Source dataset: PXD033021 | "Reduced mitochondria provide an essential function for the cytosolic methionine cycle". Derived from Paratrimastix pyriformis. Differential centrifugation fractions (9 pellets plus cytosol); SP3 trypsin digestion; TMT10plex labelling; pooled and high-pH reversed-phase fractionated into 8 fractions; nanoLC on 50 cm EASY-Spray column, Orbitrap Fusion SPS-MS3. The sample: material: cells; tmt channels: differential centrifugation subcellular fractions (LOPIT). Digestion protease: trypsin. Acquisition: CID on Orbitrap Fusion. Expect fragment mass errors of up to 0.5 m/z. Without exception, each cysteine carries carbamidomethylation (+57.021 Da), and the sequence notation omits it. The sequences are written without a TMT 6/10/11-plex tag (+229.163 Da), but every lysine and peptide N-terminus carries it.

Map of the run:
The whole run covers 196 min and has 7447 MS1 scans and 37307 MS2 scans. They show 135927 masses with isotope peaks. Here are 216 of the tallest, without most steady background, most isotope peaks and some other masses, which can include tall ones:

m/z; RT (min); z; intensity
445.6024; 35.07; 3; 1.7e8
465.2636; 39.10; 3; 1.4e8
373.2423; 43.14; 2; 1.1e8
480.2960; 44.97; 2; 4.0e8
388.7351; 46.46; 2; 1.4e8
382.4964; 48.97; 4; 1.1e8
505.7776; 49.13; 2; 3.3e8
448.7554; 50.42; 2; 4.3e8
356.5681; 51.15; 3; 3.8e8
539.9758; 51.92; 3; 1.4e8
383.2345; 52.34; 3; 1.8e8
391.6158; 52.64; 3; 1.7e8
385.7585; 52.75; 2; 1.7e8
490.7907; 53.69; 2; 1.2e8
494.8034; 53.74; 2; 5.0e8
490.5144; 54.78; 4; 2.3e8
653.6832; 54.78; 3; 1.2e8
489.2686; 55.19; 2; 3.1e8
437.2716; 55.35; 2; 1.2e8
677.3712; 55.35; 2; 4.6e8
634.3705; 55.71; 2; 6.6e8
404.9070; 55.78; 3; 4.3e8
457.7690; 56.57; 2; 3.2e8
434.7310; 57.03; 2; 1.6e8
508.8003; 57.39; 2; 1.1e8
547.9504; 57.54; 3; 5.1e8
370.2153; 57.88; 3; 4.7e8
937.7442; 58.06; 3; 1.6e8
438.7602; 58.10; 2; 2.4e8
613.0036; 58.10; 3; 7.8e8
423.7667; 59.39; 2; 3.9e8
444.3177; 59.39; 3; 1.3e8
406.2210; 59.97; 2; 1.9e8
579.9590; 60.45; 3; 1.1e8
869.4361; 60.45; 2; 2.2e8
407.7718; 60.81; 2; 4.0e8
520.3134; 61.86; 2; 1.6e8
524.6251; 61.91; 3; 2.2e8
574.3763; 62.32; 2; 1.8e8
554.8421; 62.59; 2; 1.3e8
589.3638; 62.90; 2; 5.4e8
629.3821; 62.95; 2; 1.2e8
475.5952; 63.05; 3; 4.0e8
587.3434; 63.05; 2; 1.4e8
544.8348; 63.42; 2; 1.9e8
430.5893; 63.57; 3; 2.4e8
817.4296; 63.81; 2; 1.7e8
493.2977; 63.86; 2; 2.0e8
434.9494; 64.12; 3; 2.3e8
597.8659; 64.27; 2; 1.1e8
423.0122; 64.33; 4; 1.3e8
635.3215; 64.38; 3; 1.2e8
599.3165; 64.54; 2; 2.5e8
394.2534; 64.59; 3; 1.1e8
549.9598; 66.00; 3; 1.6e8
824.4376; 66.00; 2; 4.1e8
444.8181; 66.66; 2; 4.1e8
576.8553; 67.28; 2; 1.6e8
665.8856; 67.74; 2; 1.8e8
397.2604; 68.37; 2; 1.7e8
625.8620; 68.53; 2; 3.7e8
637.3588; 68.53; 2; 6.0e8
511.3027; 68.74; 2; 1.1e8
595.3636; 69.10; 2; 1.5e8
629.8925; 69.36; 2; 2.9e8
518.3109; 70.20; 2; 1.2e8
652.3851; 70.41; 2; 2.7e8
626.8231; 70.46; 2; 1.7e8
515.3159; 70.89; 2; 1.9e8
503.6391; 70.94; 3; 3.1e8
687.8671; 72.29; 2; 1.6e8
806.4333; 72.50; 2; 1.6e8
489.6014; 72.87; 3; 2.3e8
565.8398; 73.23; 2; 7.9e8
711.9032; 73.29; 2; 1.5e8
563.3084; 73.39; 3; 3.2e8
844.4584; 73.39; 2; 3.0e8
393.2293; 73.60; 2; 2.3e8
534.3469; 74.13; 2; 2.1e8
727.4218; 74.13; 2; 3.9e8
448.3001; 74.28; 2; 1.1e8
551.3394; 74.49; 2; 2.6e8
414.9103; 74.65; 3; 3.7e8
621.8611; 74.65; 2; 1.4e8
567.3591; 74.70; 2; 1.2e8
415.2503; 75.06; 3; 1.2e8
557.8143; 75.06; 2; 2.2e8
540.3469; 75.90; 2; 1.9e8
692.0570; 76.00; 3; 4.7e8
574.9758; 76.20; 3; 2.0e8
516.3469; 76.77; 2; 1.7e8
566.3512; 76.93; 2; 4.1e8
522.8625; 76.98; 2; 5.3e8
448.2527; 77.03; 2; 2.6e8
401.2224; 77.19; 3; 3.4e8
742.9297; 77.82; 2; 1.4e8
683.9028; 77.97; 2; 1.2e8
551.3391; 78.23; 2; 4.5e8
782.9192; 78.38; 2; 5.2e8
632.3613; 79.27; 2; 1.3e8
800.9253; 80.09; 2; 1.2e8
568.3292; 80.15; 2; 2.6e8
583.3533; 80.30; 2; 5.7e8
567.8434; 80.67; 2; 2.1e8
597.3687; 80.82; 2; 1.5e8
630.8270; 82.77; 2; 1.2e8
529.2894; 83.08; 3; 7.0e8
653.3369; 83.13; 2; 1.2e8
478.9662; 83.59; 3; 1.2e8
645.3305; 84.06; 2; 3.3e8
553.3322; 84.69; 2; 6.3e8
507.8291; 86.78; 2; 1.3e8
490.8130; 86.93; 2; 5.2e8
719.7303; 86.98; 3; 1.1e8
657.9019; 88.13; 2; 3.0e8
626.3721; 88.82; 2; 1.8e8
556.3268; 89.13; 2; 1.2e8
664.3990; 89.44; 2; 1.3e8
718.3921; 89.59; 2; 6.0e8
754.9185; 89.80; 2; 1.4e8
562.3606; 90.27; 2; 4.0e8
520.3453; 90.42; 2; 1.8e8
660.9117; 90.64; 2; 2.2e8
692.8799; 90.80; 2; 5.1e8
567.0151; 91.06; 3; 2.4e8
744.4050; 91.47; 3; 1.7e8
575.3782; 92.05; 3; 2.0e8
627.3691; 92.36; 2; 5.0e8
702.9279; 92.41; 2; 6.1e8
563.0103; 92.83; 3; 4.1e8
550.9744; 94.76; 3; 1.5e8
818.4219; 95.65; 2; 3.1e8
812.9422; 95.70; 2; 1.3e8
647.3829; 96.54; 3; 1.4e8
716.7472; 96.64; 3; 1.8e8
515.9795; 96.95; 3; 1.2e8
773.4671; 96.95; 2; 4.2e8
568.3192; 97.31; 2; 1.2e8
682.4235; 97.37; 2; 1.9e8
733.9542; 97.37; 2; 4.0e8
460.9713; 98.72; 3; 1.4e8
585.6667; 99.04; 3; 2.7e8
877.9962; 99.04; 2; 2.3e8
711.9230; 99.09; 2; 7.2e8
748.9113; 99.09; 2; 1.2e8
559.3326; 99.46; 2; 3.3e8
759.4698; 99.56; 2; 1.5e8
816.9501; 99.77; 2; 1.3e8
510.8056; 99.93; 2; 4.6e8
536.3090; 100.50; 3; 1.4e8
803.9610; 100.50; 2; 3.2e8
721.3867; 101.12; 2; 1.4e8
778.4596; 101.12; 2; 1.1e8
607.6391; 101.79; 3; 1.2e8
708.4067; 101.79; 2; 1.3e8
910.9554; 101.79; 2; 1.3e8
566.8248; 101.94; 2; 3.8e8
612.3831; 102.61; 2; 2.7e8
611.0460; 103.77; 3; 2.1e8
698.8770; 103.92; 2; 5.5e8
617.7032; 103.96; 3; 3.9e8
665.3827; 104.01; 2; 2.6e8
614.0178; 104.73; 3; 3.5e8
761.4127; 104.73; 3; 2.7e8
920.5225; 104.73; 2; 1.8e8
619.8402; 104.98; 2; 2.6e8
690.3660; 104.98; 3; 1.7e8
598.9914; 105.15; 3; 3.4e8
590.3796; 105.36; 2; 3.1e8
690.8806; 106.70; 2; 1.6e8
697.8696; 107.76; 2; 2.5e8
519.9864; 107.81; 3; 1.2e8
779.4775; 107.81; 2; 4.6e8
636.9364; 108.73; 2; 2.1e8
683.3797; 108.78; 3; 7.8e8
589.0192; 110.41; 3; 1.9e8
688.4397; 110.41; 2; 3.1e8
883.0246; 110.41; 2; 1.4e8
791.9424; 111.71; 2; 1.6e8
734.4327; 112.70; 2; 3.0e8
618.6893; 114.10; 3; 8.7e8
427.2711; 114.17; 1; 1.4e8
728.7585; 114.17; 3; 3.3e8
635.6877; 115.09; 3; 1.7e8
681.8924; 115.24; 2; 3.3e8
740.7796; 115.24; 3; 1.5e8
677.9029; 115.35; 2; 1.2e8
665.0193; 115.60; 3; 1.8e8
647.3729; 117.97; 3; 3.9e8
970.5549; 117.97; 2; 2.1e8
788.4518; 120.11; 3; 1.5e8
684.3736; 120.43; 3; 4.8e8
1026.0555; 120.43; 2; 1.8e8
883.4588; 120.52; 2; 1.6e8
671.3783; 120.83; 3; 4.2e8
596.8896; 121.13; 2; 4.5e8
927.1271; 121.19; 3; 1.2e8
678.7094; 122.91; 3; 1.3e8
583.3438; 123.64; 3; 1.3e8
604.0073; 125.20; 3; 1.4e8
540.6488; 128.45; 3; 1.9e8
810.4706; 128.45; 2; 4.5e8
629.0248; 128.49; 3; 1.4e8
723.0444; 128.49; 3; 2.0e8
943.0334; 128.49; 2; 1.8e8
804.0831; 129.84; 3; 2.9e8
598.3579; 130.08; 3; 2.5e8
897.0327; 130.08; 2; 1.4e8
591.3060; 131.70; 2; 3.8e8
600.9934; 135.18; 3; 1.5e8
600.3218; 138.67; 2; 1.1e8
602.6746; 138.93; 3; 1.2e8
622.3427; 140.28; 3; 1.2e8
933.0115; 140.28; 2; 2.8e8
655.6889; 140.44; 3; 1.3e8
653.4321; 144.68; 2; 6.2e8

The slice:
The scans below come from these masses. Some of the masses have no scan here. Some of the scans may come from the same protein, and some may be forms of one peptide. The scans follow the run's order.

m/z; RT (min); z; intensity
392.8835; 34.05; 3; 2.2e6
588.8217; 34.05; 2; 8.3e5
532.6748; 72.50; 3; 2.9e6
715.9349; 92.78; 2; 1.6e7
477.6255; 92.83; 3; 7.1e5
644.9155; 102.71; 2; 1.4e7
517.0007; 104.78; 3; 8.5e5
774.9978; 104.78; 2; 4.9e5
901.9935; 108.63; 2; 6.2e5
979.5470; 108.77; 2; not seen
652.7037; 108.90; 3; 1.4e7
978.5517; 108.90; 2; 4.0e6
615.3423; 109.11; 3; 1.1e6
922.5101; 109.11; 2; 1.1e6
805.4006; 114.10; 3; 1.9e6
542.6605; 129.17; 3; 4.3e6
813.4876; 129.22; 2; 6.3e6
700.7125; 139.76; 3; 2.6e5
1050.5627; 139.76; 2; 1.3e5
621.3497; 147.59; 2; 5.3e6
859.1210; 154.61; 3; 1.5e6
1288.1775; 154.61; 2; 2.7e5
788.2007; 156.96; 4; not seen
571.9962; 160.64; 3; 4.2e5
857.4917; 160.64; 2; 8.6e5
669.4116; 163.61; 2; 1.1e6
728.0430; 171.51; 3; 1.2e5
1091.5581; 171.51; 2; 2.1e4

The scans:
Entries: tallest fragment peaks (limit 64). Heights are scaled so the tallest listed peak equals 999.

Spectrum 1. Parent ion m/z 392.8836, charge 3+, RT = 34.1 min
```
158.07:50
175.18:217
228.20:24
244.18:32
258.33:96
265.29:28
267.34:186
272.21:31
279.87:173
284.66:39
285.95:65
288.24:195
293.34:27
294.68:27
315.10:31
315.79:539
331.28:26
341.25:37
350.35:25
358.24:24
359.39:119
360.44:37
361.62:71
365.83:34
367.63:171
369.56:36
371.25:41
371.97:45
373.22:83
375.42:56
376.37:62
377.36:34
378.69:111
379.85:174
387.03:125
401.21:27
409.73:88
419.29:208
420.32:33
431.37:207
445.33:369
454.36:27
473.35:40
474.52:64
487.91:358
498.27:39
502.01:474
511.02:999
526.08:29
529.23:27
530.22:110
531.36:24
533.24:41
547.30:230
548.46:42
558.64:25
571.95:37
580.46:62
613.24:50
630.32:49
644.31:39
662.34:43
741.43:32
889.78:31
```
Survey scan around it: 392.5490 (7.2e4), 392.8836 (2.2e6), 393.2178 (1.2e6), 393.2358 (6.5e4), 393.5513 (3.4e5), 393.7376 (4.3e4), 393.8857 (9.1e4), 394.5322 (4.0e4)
Candidate sequences:
#1 ERDQMIR, firm, 99%
Protein: Uncharacterized protein (PAPYR_7483, A0ABQ8UD57)
Fragment ions:
ion	m/z
y(1)	175.18
y(2)	288.24
y(3)	419.29
y(4)	547.30
y(5)	662.34
y(6)^2	409.73
b(1)	359.39
b(2)^2	258.33
b(3)	630.32
b(3)^2	315.79
b(4)^2	379.85
b(5)^2	445.33
b(6)^2	502.01
b(4)-NH3	741.43
a(1)	331.28
parent-H2O^3	387.03
b(1) iso1	360.44
y(3) iso1	420.32
y(4) iso1	548.46

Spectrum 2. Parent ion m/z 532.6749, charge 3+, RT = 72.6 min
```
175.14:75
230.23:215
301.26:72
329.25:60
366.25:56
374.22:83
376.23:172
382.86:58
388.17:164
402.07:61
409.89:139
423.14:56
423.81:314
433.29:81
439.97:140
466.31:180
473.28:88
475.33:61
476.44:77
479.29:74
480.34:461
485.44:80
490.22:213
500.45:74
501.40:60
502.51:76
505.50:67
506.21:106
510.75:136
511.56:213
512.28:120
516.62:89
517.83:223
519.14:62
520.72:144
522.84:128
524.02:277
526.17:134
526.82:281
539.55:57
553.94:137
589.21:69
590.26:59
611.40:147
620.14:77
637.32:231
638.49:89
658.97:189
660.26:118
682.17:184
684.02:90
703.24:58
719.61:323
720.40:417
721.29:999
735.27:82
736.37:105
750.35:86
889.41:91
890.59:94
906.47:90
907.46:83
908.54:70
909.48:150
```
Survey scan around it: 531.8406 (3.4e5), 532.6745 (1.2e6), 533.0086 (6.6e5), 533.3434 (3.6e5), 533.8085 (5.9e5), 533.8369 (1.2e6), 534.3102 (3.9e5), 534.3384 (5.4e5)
Candidate sequences:
#1 KSTALFNK, firm, 99%
Protein: Uncharacterized protein (PAPYR_7483, A0ABQ8UD57)
Fragment ions:
ion	m/z
y(1)	376.23
y(2)	490.22
y(3)	637.32
y(4)	750.35
y(7)^2	505.50
b(3)^2	388.17
b(4)^2	423.81
b(5)^2	480.34
b(6)^2	553.94
y(2)-NH3	473.28
parent-H2O^3	526.82
y(3) iso1	638.49

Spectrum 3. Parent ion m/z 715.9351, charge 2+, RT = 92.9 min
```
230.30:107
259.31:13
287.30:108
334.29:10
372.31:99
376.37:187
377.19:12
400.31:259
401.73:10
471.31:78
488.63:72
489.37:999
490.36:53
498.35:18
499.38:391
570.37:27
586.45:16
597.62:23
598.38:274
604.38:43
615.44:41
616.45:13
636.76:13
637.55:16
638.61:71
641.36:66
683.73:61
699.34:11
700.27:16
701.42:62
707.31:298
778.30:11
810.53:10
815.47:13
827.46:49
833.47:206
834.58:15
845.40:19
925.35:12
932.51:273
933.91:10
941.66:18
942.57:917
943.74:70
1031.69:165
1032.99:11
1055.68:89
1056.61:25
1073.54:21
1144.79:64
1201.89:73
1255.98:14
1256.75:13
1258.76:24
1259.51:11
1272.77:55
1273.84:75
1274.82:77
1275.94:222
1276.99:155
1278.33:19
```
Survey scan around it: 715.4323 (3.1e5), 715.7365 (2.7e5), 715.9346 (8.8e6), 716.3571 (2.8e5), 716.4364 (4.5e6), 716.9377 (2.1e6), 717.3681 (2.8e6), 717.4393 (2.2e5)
Candidate sequences:
#1 GLVVDNDLK, firm, 99%
Protein: Uncharacterized protein (PAPYR_7483, A0ABQ8UD57)
Fragment ions:
ion	m/z
y(1)	376.37
y(2)	489.37
y(3)	604.38
y(5)	833.47
y(6)	932.51
y(7)	1031.69
y(8)	1144.79
b(1)	287.30
b(2)	400.31
b(3)	499.38
b(4)	598.38
b(6)	827.46
b(7)	942.57
b(8)	1055.68
y(4)-NH3	701.42
a(2)	372.31
a(4)	570.37
parent-H2O^2	707.31
y(1) iso1	377.19
y(2) iso1	490.36
y(5) iso1	834.58
b(7) iso1	943.74
b(8) iso1	1056.61

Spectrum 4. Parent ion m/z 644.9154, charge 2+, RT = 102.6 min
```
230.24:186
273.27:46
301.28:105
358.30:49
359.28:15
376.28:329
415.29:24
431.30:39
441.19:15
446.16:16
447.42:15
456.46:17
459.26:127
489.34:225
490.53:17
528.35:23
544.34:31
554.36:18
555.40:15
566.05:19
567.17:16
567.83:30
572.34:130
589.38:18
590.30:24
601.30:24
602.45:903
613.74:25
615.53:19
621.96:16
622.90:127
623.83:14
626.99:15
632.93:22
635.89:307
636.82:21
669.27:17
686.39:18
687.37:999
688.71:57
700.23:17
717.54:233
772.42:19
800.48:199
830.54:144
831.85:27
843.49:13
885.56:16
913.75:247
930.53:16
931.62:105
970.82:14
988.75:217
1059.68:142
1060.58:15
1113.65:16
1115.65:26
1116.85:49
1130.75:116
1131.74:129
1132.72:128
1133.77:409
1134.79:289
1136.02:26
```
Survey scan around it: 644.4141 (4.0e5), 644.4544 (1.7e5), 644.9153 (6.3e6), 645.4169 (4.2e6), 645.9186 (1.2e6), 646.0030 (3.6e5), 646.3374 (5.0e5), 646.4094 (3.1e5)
Candidate sequences:
#1 AGTLDILK, firm, 99%
Protein: Uncharacterized protein (PAPYR_7483, A0ABQ8UD57)
Fragment ions:
ion	m/z
y(1)	376.28
y(2)	489.34
y(3)	602.45
y(4)	717.54
y(5)	830.54
y(6)	931.62
y(7)	988.75
b(1)	301.28
b(3)	459.26
b(4)	572.34
b(5)	687.37
b(6)	800.48
a(1)	273.27
a(3)	431.30
a(4)	544.34
parent-H2O^2	635.89
y(2) iso1	490.53

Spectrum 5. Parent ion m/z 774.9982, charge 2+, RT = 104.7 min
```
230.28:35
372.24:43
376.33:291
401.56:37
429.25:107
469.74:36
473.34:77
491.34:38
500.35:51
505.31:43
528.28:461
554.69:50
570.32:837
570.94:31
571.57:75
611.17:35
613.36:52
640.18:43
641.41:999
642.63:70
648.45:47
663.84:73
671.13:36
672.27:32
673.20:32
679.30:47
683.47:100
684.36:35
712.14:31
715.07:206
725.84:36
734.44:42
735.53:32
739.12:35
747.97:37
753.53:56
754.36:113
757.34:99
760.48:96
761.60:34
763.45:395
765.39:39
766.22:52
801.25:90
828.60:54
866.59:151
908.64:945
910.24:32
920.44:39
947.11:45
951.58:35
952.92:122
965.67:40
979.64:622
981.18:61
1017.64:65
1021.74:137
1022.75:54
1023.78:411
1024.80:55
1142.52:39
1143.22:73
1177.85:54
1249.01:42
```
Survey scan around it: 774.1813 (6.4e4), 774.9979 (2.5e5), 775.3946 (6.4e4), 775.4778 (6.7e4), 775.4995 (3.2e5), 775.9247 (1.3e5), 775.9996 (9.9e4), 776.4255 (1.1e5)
Candidate sequences:
#1 AAGVIPQLPPK, firm, 99%
Protein: TPR-like protein (PAPYR_1346, A0ABQ8USR8)
Fragment ions:
ion	m/z
y(1)	376.33
y(2)	473.34
y(3)	570.32
y(4)	683.47
y(6)	908.64
y(7)	1021.74
y(9)	1177.85
b(2)	372.24
b(3)	429.25
b(4)	528.28
b(5)	641.41
b(7)	866.59
b(8)	979.64
a(4)	500.35
a(8)	951.58
y(4) iso1	684.36
y(7) iso1	1022.75

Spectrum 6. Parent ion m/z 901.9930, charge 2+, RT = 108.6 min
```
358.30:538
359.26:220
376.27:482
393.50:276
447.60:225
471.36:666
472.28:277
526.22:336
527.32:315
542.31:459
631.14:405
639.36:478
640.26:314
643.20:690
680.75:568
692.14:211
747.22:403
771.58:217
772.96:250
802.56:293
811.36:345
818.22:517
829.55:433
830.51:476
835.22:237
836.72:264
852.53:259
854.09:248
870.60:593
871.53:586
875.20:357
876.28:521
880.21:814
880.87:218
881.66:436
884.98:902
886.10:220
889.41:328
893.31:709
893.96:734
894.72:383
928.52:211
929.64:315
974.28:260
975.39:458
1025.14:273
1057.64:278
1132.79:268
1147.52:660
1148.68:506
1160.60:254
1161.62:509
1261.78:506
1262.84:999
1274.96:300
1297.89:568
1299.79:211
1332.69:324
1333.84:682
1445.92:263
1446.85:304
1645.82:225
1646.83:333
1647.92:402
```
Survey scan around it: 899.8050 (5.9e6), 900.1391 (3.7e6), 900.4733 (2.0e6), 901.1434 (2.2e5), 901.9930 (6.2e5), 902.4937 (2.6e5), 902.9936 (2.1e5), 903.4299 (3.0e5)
Candidate sequences:
#1 QLATWVQTCPTLR, good, 95%
Protein: Leucine-rich repeat-containing protein 16 (PAPYR_6690, A0ABQ8UJY2)
Fragment ions:
ion	m/z
y(6)	747.22
y(7)	875.20
y(8)	974.28
y(9)	1160.60
y(10)	1261.78
y(11)	1332.69
y(12)	1445.92
b(1)	358.30
b(2)	471.36
b(3)	542.31
b(4)	643.20
b(5)	829.55
b(6)	928.52
b(9)-H2O	1299.79
parent-H2O^2	893.31
b(2) iso1	472.28

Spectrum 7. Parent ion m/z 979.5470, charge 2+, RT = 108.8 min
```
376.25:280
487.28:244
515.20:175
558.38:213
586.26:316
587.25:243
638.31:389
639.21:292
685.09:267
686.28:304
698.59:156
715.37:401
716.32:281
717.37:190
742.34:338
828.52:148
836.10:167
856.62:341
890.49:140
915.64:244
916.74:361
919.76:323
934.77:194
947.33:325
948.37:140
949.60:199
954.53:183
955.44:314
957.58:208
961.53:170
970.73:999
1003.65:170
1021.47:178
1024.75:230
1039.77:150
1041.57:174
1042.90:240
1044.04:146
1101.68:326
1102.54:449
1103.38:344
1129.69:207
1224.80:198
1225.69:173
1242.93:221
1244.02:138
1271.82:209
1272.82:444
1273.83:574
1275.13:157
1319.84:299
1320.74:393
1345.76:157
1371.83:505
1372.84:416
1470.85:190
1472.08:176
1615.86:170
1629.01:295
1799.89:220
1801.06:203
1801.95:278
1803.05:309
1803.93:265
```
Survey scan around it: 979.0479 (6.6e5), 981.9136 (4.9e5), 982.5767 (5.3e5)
Candidate sequences:
#1 VGTVVGIGESIPSEQ[Deamidated]VR at M+1, good, 90%
Protein: Uncharacterized protein (PAPYR_7483, A0ABQ8UD57)
Fragment ions:
ion	m/z
y(8)	916.74
y(10)	1102.54
y(12)	1272.82
y(13)	1371.83
y(13)^2	686.28
y(14)	1470.85
y(16)	1629.01
b(3)	487.28
b(4)	586.26
b(6)	742.34
b(9)	1041.57
b(12)-H2O	1320.74
a(4)	558.38
y(10) iso1	1103.38
y(13) iso1	1372.84

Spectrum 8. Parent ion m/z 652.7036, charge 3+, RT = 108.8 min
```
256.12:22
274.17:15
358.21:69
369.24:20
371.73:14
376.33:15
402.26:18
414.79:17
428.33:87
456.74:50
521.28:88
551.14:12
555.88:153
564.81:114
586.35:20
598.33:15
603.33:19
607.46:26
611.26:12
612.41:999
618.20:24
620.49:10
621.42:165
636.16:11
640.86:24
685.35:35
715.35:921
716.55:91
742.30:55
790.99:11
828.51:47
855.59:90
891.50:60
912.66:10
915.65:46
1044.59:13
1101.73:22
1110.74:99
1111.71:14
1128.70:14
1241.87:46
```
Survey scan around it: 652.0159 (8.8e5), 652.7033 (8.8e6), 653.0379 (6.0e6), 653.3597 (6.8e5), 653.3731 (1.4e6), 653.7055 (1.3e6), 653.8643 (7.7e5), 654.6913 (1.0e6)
Candidate sequences:
#1 VGTVVGIGESIPSEQVR, firm, 99%
Protein: Uncharacterized protein (PAPYR_7483, A0ABQ8UD57)
Fragment ions:
ion	m/z
y(5)	618.20
y(6)	715.35
y(7)	828.51
y(8)	915.65
y(9)	1044.59
y(10)	1101.73
b(5)	685.35
b(6)	742.30
b(7)	855.59
b(7)^2	428.33
b(8)	912.66
b(8)^2	456.74
b(9)^2	521.28
b(10)	1128.70
b(10)^2	564.81
b(11)	1241.87
b(11)^2	621.42
b(16)^2	891.50
y(2)-H2O	256.12
b(10)-H2O	1110.74
b(10)-H2O^2	555.88
b(11)-H2O^2	612.41
y(6) iso1	716.55
b(10)-H2O iso1	1111.71

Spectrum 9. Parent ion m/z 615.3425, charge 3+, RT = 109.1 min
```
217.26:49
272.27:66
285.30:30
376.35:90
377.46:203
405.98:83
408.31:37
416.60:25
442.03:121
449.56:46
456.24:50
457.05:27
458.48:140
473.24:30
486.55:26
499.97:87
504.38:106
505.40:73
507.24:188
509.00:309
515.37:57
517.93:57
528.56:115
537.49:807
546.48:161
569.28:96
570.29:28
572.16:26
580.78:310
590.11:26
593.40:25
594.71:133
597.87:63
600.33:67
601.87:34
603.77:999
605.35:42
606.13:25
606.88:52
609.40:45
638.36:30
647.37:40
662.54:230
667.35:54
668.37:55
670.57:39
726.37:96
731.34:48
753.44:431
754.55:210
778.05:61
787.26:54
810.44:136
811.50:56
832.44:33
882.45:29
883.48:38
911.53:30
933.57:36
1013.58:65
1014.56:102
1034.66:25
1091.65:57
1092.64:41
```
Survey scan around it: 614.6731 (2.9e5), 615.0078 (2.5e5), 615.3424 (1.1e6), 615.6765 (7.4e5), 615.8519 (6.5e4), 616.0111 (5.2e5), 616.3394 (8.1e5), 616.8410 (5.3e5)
Candidate sequences:
#1 WTTLTTTGPSPSLPR, firm, 99%
Protein: EGF-like domain-containing protein (PAPYR_3541, A0ABQ8ULU9)
Fragment ions:
ion	m/z
y(2)	272.27
y(5)	569.28
y(7)	753.44
y(7)^2	377.46
y(8)	810.44
y(8)^2	405.98
y(9)	911.53
y(9)^2	456.24
y(10)^2	507.24
b(4)	731.34
b(5)	832.44
b(6)	933.57
b(7)	1034.66
b(7)^2	517.93
b(8)	1091.65
b(8)^2	546.48
b(9)^2	594.71
b(3)-H2O	600.33
b(7)-H2O^2	509.00
b(8)-H2O^2	537.49
y(5) iso1	570.29
y(7) iso1	754.55
y(8) iso1	811.50
b(8) iso1	1092.64

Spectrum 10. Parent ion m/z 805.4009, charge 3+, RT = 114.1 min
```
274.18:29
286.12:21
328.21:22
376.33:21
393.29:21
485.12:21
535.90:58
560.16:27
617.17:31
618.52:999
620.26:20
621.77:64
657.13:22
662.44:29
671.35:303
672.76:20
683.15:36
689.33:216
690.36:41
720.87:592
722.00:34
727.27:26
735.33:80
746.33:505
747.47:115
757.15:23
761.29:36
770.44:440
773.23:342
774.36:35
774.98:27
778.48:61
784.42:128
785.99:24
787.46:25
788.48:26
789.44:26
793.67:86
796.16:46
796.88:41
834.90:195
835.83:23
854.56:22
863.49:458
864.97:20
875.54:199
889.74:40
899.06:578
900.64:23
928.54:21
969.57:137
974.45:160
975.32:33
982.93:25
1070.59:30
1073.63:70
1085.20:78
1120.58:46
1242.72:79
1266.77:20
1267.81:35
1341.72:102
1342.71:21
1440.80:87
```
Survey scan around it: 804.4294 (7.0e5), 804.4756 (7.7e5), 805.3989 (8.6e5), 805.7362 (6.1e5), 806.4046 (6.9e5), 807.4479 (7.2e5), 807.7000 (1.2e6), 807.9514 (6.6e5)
Candidate sequences:
#1 GMTTDAYTGDVVVEGAPQFAR, firm, 99%
Protein: Uncharacterized protein (PAPYR_7483, A0ABQ8UD57)
Fragment ions:
ion	m/z
y(3)	393.29
y(5)	618.52
y(6)	689.33
y(7)	746.33
y(8)	875.54
y(9)	974.45
y(10)	1073.63
b(4)	620.26
b(5)	735.33
b(7)	969.57
b(8)	1070.59
b(10)	1242.72
b(11)	1341.72
b(11)^2	671.35
b(12)	1440.80
b(12)^2	720.87
b(13)^2	770.44
b(14)^2	834.90
b(15)^2	863.49
b(16)^2	899.06
b(19)^2	1085.20
y(3)-NH3	376.33
b(6)-H2O	788.48
b(11)-H2O^2	662.44
b(15)-H2O^2	854.56
y(6) iso1	690.36
y(7) iso1	747.47
y(9) iso1	975.32
b(11) iso1	1342.71

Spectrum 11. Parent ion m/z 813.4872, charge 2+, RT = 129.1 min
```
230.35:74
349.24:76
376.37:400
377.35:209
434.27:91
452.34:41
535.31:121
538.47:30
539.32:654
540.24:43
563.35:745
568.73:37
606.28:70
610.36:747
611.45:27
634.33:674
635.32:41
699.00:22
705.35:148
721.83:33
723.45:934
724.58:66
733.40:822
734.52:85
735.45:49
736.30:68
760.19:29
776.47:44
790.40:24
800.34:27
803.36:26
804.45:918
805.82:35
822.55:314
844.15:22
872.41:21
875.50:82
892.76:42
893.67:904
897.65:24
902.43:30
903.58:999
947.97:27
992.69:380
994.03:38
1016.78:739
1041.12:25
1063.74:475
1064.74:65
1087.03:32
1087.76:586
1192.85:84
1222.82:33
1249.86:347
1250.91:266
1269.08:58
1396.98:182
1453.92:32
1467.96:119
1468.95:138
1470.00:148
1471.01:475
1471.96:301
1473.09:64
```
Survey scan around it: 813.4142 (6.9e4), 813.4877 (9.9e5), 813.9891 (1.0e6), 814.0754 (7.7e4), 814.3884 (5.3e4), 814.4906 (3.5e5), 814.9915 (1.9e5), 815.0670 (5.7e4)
Candidate sequences:
#1 FGEAVAVLAYK, firm, 99%
Protein: Uncharacterized protein (PAPYR_7483, A0ABQ8UD57)
Fragment ions:
ion	m/z
y(1)	376.37
y(2)	539.32
y(3)	610.36
y(4)	723.45
y(5)	822.55
y(6)	893.67
y(7)	992.69
y(8)	1063.74
y(9)	1192.85
y(10)	1249.86
b(2)	434.27
b(3)	563.35
b(4)	634.33
b(5)	733.40
b(7)	903.58
b(8)	1016.78
b(9)	1087.76
a(1)	349.24
a(3)	535.31
a(4)	606.28
a(6)	776.47
a(10)	1222.82
y(4)-H2O or a(5)	705.35
a(7) or y(6)-H2O	875.50
y(2) iso1	540.24
y(3) iso1	611.45
b(4) iso1	635.32
y(4) iso1	724.58
b(5) iso1	734.52
y(8) iso1	1064.74
y(10) iso1	1250.91

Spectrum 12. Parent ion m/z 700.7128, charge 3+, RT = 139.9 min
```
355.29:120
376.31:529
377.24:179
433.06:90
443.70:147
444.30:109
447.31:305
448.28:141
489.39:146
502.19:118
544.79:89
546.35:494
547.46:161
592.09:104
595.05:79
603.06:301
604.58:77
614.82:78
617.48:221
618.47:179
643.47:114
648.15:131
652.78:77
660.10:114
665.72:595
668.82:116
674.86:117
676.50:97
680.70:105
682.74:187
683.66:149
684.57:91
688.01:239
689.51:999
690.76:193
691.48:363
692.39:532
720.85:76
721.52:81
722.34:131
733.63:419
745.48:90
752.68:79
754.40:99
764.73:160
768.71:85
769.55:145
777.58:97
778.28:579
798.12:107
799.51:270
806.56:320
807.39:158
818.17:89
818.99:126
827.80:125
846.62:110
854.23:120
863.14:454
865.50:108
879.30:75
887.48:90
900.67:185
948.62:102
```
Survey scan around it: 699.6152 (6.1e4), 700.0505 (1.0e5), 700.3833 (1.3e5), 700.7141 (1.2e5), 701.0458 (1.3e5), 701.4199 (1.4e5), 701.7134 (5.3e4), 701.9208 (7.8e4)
Candidate sequences:
#1 ELCLDGNGFTFAGLK, good, 95%
Protein: Leucine-rich repeat-containing protein 16 (PAPYR_6690, A0ABQ8UJY2)
Fragment ions:
ion	m/z
y(1)	376.31
y(2)	489.39
y(3)	546.35
y(4)	617.48
y(6)	865.50
b(4)	745.48
b(8)^2	544.79
b(10)^2	668.82
b(12)^2	778.28
b(13)^2	806.56
b(14)^2	863.14
b(11)-H2O^2	733.63
a(2)	444.30
y(1) iso1	377.24
y(3) iso1	547.46

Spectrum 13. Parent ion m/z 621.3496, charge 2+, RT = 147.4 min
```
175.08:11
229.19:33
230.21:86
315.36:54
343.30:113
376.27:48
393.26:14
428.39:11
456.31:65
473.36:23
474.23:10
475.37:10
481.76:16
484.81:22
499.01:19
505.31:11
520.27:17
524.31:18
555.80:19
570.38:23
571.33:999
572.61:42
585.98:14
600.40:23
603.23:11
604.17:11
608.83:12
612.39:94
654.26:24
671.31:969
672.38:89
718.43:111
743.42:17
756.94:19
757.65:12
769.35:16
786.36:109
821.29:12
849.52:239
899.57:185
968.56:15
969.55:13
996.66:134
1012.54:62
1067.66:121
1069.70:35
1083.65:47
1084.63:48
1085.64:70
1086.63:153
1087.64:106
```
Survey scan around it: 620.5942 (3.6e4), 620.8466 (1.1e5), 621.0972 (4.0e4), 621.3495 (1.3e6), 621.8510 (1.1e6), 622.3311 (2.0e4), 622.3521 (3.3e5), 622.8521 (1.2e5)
Candidate sequences:
#1 LLDFMFAR, firm, 99%
Protein: Uncharacterized protein (PAPYR_7483, A0ABQ8UD57)
Fragment ions:
ion	m/z
y(3)	393.26
y(5)	671.31
y(6)	786.36
y(7)	899.57
b(1)	343.30
b(2)	456.31
b(3)	571.33
b(4)	718.43
b(5)	849.52
b(6)	996.66
b(7)	1067.66
y(2)-NH3	229.19
y(3)-NH3	376.27
y(5)-NH3	654.26
a(1)	315.36
parent-H2O^2	612.39
y(5) iso1	672.38

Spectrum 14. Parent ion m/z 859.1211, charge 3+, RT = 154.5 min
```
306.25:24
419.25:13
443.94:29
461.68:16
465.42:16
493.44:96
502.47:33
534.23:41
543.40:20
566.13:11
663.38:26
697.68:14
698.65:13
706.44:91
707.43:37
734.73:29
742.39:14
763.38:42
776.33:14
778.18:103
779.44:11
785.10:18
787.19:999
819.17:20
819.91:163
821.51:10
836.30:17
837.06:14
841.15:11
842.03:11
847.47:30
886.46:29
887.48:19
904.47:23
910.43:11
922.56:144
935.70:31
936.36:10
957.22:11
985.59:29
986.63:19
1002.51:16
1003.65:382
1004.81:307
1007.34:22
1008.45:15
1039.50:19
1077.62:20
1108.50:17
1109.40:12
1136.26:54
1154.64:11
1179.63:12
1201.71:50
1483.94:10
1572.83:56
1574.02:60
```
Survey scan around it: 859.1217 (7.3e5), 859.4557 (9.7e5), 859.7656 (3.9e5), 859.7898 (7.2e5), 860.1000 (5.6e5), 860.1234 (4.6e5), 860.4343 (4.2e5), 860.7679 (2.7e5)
Candidate sequences:
#1 TVLYPTVPPQAATCALEDIMR, firm, 99%
Protein: Uncharacterized protein (PAPYR_7483, A0ABQ8UD57)
Fragment ions:
ion	m/z
y(2)	306.25
y(4)	534.23
y(5)	663.38
y(7)	847.47
y(10)	1179.63
y(14)	1572.83
y(14)^2	787.19
y(17)^2	935.70
b(3)	543.40
b(4)	706.44
b(6)	904.47
b(7)	1003.65
b(7)^2	502.47
b(12)^2	734.73
y(14)-H2O^2	778.18
b(6)-H2O	886.46
b(7)-H2O	985.59
b(7)-H2O^2	493.44
b(4) iso1	707.43
b(6)-H2O iso1	887.48
b(7)-H2O iso1	986.63
b(7) iso1	1004.81
y(14) iso1	1574.02

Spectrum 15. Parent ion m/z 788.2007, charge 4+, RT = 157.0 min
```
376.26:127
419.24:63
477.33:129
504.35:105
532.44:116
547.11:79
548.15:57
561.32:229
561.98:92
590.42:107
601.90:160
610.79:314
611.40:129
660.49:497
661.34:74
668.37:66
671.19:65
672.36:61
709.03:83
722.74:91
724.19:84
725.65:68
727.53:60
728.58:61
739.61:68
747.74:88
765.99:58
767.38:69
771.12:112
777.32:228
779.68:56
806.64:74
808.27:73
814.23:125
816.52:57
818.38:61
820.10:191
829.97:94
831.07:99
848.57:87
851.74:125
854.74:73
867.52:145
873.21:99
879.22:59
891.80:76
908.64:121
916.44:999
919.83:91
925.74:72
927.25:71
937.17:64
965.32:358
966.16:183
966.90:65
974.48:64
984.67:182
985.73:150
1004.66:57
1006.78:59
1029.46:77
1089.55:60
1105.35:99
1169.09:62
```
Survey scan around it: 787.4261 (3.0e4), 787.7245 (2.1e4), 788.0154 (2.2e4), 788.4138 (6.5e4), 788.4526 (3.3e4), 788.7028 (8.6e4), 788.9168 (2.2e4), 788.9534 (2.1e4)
Candidate sequences:
#1 LTAVEALGHVVPLMTGELFQSHLTK, firm, 99%
Protein: Uncharacterized protein (PAPYR_7483, A0ABQ8UD57)
Fragment ions:
ion	m/z
y(1)	376.26
y(2)	477.33
y(3)	590.42
y(4)	727.53
y(7)	1089.55
y(13)^2	867.52
y(14)^2	916.44
y(15)^2	965.32
b(8)	984.67
b(9)^2	561.32
b(10)^2	610.79
b(11)^2	660.49
b(12)^2	709.03
b(14)^2	831.07
b(17)^2	974.48
y(8)^2 or b(10)-H2O^2	601.90

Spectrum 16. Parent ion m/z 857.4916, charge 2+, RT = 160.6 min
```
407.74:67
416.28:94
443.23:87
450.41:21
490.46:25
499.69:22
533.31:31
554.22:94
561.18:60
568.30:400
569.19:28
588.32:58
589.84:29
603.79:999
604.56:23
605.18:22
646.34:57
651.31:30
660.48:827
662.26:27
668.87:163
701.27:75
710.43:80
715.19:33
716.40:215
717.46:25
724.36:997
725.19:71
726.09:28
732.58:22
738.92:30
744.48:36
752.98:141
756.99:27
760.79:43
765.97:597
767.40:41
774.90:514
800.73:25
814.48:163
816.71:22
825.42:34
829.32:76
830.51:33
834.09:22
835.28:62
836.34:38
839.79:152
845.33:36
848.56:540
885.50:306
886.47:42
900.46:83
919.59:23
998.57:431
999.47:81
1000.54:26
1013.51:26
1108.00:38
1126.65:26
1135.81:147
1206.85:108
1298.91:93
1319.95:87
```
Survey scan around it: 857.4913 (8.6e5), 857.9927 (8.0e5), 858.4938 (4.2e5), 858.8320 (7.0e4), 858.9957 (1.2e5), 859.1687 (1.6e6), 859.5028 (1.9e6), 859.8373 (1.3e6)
Candidate sequences:
#1 ADTALLALHALQTF, firm, 99%
Protein: Uncharacterized protein (PAPYR_7483, A0ABQ8UD57)
Fragment ions:
ion	m/z
y(6)	716.40
y(8)	900.46
y(9)	1013.51
y(10)	1126.65
y(12)	1298.91
b(2)	416.28
b(4)	588.32
b(6)	814.48
b(7)	885.50
b(8)	998.57
b(9)	1135.81
b(9)^2	568.30
b(10)	1206.85
b(10)^2	603.79
b(11)	1319.95
b(11)^2	660.48
b(12)^2	724.36
b(13)^2	774.90
parent-H2O^2	848.56
y(6) iso1	717.46
b(7) iso1	886.47
b(8) iso1	999.47

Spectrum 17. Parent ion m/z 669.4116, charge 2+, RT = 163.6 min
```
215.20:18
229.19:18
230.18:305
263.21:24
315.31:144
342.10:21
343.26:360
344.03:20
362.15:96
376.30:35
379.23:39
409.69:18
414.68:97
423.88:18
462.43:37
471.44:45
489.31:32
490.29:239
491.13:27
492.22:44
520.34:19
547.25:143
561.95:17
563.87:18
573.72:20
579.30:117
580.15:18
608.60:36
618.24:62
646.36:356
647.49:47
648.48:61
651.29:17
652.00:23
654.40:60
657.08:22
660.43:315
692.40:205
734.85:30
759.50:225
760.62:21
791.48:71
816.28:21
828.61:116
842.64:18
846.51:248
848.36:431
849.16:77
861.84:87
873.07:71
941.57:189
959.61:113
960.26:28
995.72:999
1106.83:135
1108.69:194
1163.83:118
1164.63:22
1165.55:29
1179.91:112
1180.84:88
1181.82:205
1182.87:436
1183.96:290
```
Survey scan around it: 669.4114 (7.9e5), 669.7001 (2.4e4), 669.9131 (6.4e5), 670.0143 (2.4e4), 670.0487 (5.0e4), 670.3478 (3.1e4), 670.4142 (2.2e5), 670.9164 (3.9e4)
Candidate sequences:
#1 LFGVLSLFGR, firm, 99%
Protein: Uncharacterized protein (PAPYR_7483, A0ABQ8UD57)
Fragment ions:
ion	m/z
y(3)	379.23
y(4)	492.22
y(5)	579.30
y(6)	692.40
y(7)	791.48
y(8)	848.36
y(9)	995.72
b(1)	343.26
b(2)	490.29
b(3)	547.25
b(4)	646.36
b(5)	759.50
b(6)	846.51
b(7)	959.61
b(9)	1163.83
y(3)-NH3	362.15
y(9)-H2O^2	489.31
b(6)-H2O	828.61
b(7)-H2O	941.57
a(1)	315.31
a(2)	462.43
parent-H2O^2	660.43
b(2) iso1	491.13
y(5) iso1	580.15
b(4) iso1	647.49
b(5) iso1	760.62
y(8) iso1	849.16

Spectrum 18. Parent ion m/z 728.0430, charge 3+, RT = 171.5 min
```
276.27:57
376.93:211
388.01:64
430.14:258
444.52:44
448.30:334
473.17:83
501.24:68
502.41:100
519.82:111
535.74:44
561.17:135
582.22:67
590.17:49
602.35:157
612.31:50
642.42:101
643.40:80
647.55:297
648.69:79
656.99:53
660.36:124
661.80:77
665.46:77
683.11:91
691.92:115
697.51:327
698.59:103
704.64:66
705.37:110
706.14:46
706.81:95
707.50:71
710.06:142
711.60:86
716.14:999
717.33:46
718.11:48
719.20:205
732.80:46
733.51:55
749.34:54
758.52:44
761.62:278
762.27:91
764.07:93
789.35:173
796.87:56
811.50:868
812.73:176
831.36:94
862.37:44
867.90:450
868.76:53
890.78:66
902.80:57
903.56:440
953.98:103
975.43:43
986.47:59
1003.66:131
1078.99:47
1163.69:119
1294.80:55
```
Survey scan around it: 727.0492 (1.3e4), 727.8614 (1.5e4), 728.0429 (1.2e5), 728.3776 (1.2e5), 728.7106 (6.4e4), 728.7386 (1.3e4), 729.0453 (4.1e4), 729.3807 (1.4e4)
Candidate sequences:
#1 LETMDALCMVEVLATTR, firm, 99%
Protein: Leucine-rich repeat-containing protein 16 (PAPYR_6690, A0ABQ8UJY2)
Fragment ions:
ion	m/z
y(2)	276.27
y(3)	376.93
y(4)	448.30
y(5)	561.17
y(6)	660.36
y(7)	789.35
y(10)^2	590.17
b(7)	1003.66
b(8)	1163.69
b(10)^2	697.51
b(11)^2	762.27
b(12)^2	811.50
b(13)^2	867.90
b(14)^2	903.56
b(15)^2	953.98
y(4)-H2O	430.14
y(6)-H2O	642.42
y(9)-H2O^2	501.24
a(6)	862.37

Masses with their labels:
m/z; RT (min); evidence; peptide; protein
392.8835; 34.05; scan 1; ERDQMIR; Uncharacterized protein (A0ABQ8UD57)
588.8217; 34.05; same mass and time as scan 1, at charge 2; ERDQMIR; Uncharacterized protein (A0ABQ8UD57)
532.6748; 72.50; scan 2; KSTALFNK; Uncharacterized protein (A0ABQ8UD57)
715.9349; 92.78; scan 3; GLVVDNDLK; Uncharacterized protein (A0ABQ8UD57)
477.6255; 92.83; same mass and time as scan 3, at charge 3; GLVVDNDLK; Uncharacterized protein (A0ABQ8UD57)
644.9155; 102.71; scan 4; AGTLDILK; Uncharacterized protein (A0ABQ8UD57)
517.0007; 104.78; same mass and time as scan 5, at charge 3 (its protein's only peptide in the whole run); AAGVIPQLPPK; TPR-like protein (A0ABQ8USR8) (rests on one peptide)
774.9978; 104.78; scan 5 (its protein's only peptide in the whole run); AAGVIPQLPPK; TPR-like protein (A0ABQ8USR8) (rests on one peptide)
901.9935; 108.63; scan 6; QLATWVQTCPTLR; Leucine-rich repeat-containing protein 16 (A0ABQ8UJY2)
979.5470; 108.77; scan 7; VGTVVGIGESIPSEQ[Deamidated]VR at M+1; Uncharacterized protein (A0ABQ8UD57)
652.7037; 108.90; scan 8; VGTVVGIGESIPSEQVR; Uncharacterized protein (A0ABQ8UD57)
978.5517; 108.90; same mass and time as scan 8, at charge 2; VGTVVGIGESIPSEQVR; Uncharacterized protein (A0ABQ8UD57)
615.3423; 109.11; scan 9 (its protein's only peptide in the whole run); WTTLTTTGPSPSLPR; EGF-like domain-containing protein (A0ABQ8ULU9) (rests on one peptide)
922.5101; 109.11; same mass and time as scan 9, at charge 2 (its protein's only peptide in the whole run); WTTLTTTGPSPSLPR; EGF-like domain-containing protein (A0ABQ8ULU9) (rests on one peptide)
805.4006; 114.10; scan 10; GMTTDAYTGDVVVEGAPQFAR; Uncharacterized protein (A0ABQ8UD57)
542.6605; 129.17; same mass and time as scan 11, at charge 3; FGEAVAVLAYK; Uncharacterized protein (A0ABQ8UD57)
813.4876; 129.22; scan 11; FGEAVAVLAYK; Uncharacterized protein (A0ABQ8UD57)
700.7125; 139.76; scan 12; ELCLDGNGFTFAGLK; Leucine-rich repeat-containing protein 16 (A0ABQ8UJY2)
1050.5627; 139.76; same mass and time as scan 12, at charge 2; ELCLDGNGFTFAGLK; Leucine-rich repeat-containing protein 16 (A0ABQ8UJY2)
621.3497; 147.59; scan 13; LLDFMFAR; Uncharacterized protein (A0ABQ8UD57)
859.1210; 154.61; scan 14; TVLYPTVPPQAATCALEDIMR; Uncharacterized protein (A0ABQ8UD57)
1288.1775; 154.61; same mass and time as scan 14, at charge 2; TVLYPTVPPQAATCALEDIMR; Uncharacterized protein (A0ABQ8UD57)
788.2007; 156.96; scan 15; LTAVEALGHVVPLMTGELFQSHLTK; Uncharacterized protein (A0ABQ8UD57)
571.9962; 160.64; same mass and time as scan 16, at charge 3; ADTALLALHALQTF; Uncharacterized protein (A0ABQ8UD57)
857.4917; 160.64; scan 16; ADTALLALHALQTF; Uncharacterized protein (A0ABQ8UD57)
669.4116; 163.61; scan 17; LFGVLSLFGR; Uncharacterized protein (A0ABQ8UD57)
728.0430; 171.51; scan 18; LETMDALCMVEVLATTR; Leucine-rich repeat-containing protein 16 (A0ABQ8UJY2)
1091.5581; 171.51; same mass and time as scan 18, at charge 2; LETMDALCMVEVLATTR; Leucine-rich repeat-containing protein 16 (A0ABQ8UJY2)

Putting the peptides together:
- Scans 1, 2, 3, 4, 7, 8, 10, 11, 13, 14, 15, 16 and 17: 12 peptides of Uncharacterized protein (PAPYR_7483, A0ABQ8UD57). These scans cover residues 248-272, 372-379, 431-439, 710-717, 759-766, 906-912, 1190-1210, 1318-1331, 1394-1414, 1437-1453, 1541-1551 and 1732-1741 of its 1901 residues.
- Scans 6, 12 and 18: 3 peptides of Leucine-rich repeat-containing protein 16 (PAPYR_6690, A0ABQ8UJY2). These scans cover residues 397-413, 519-531 and 591-605 of its 839 residues.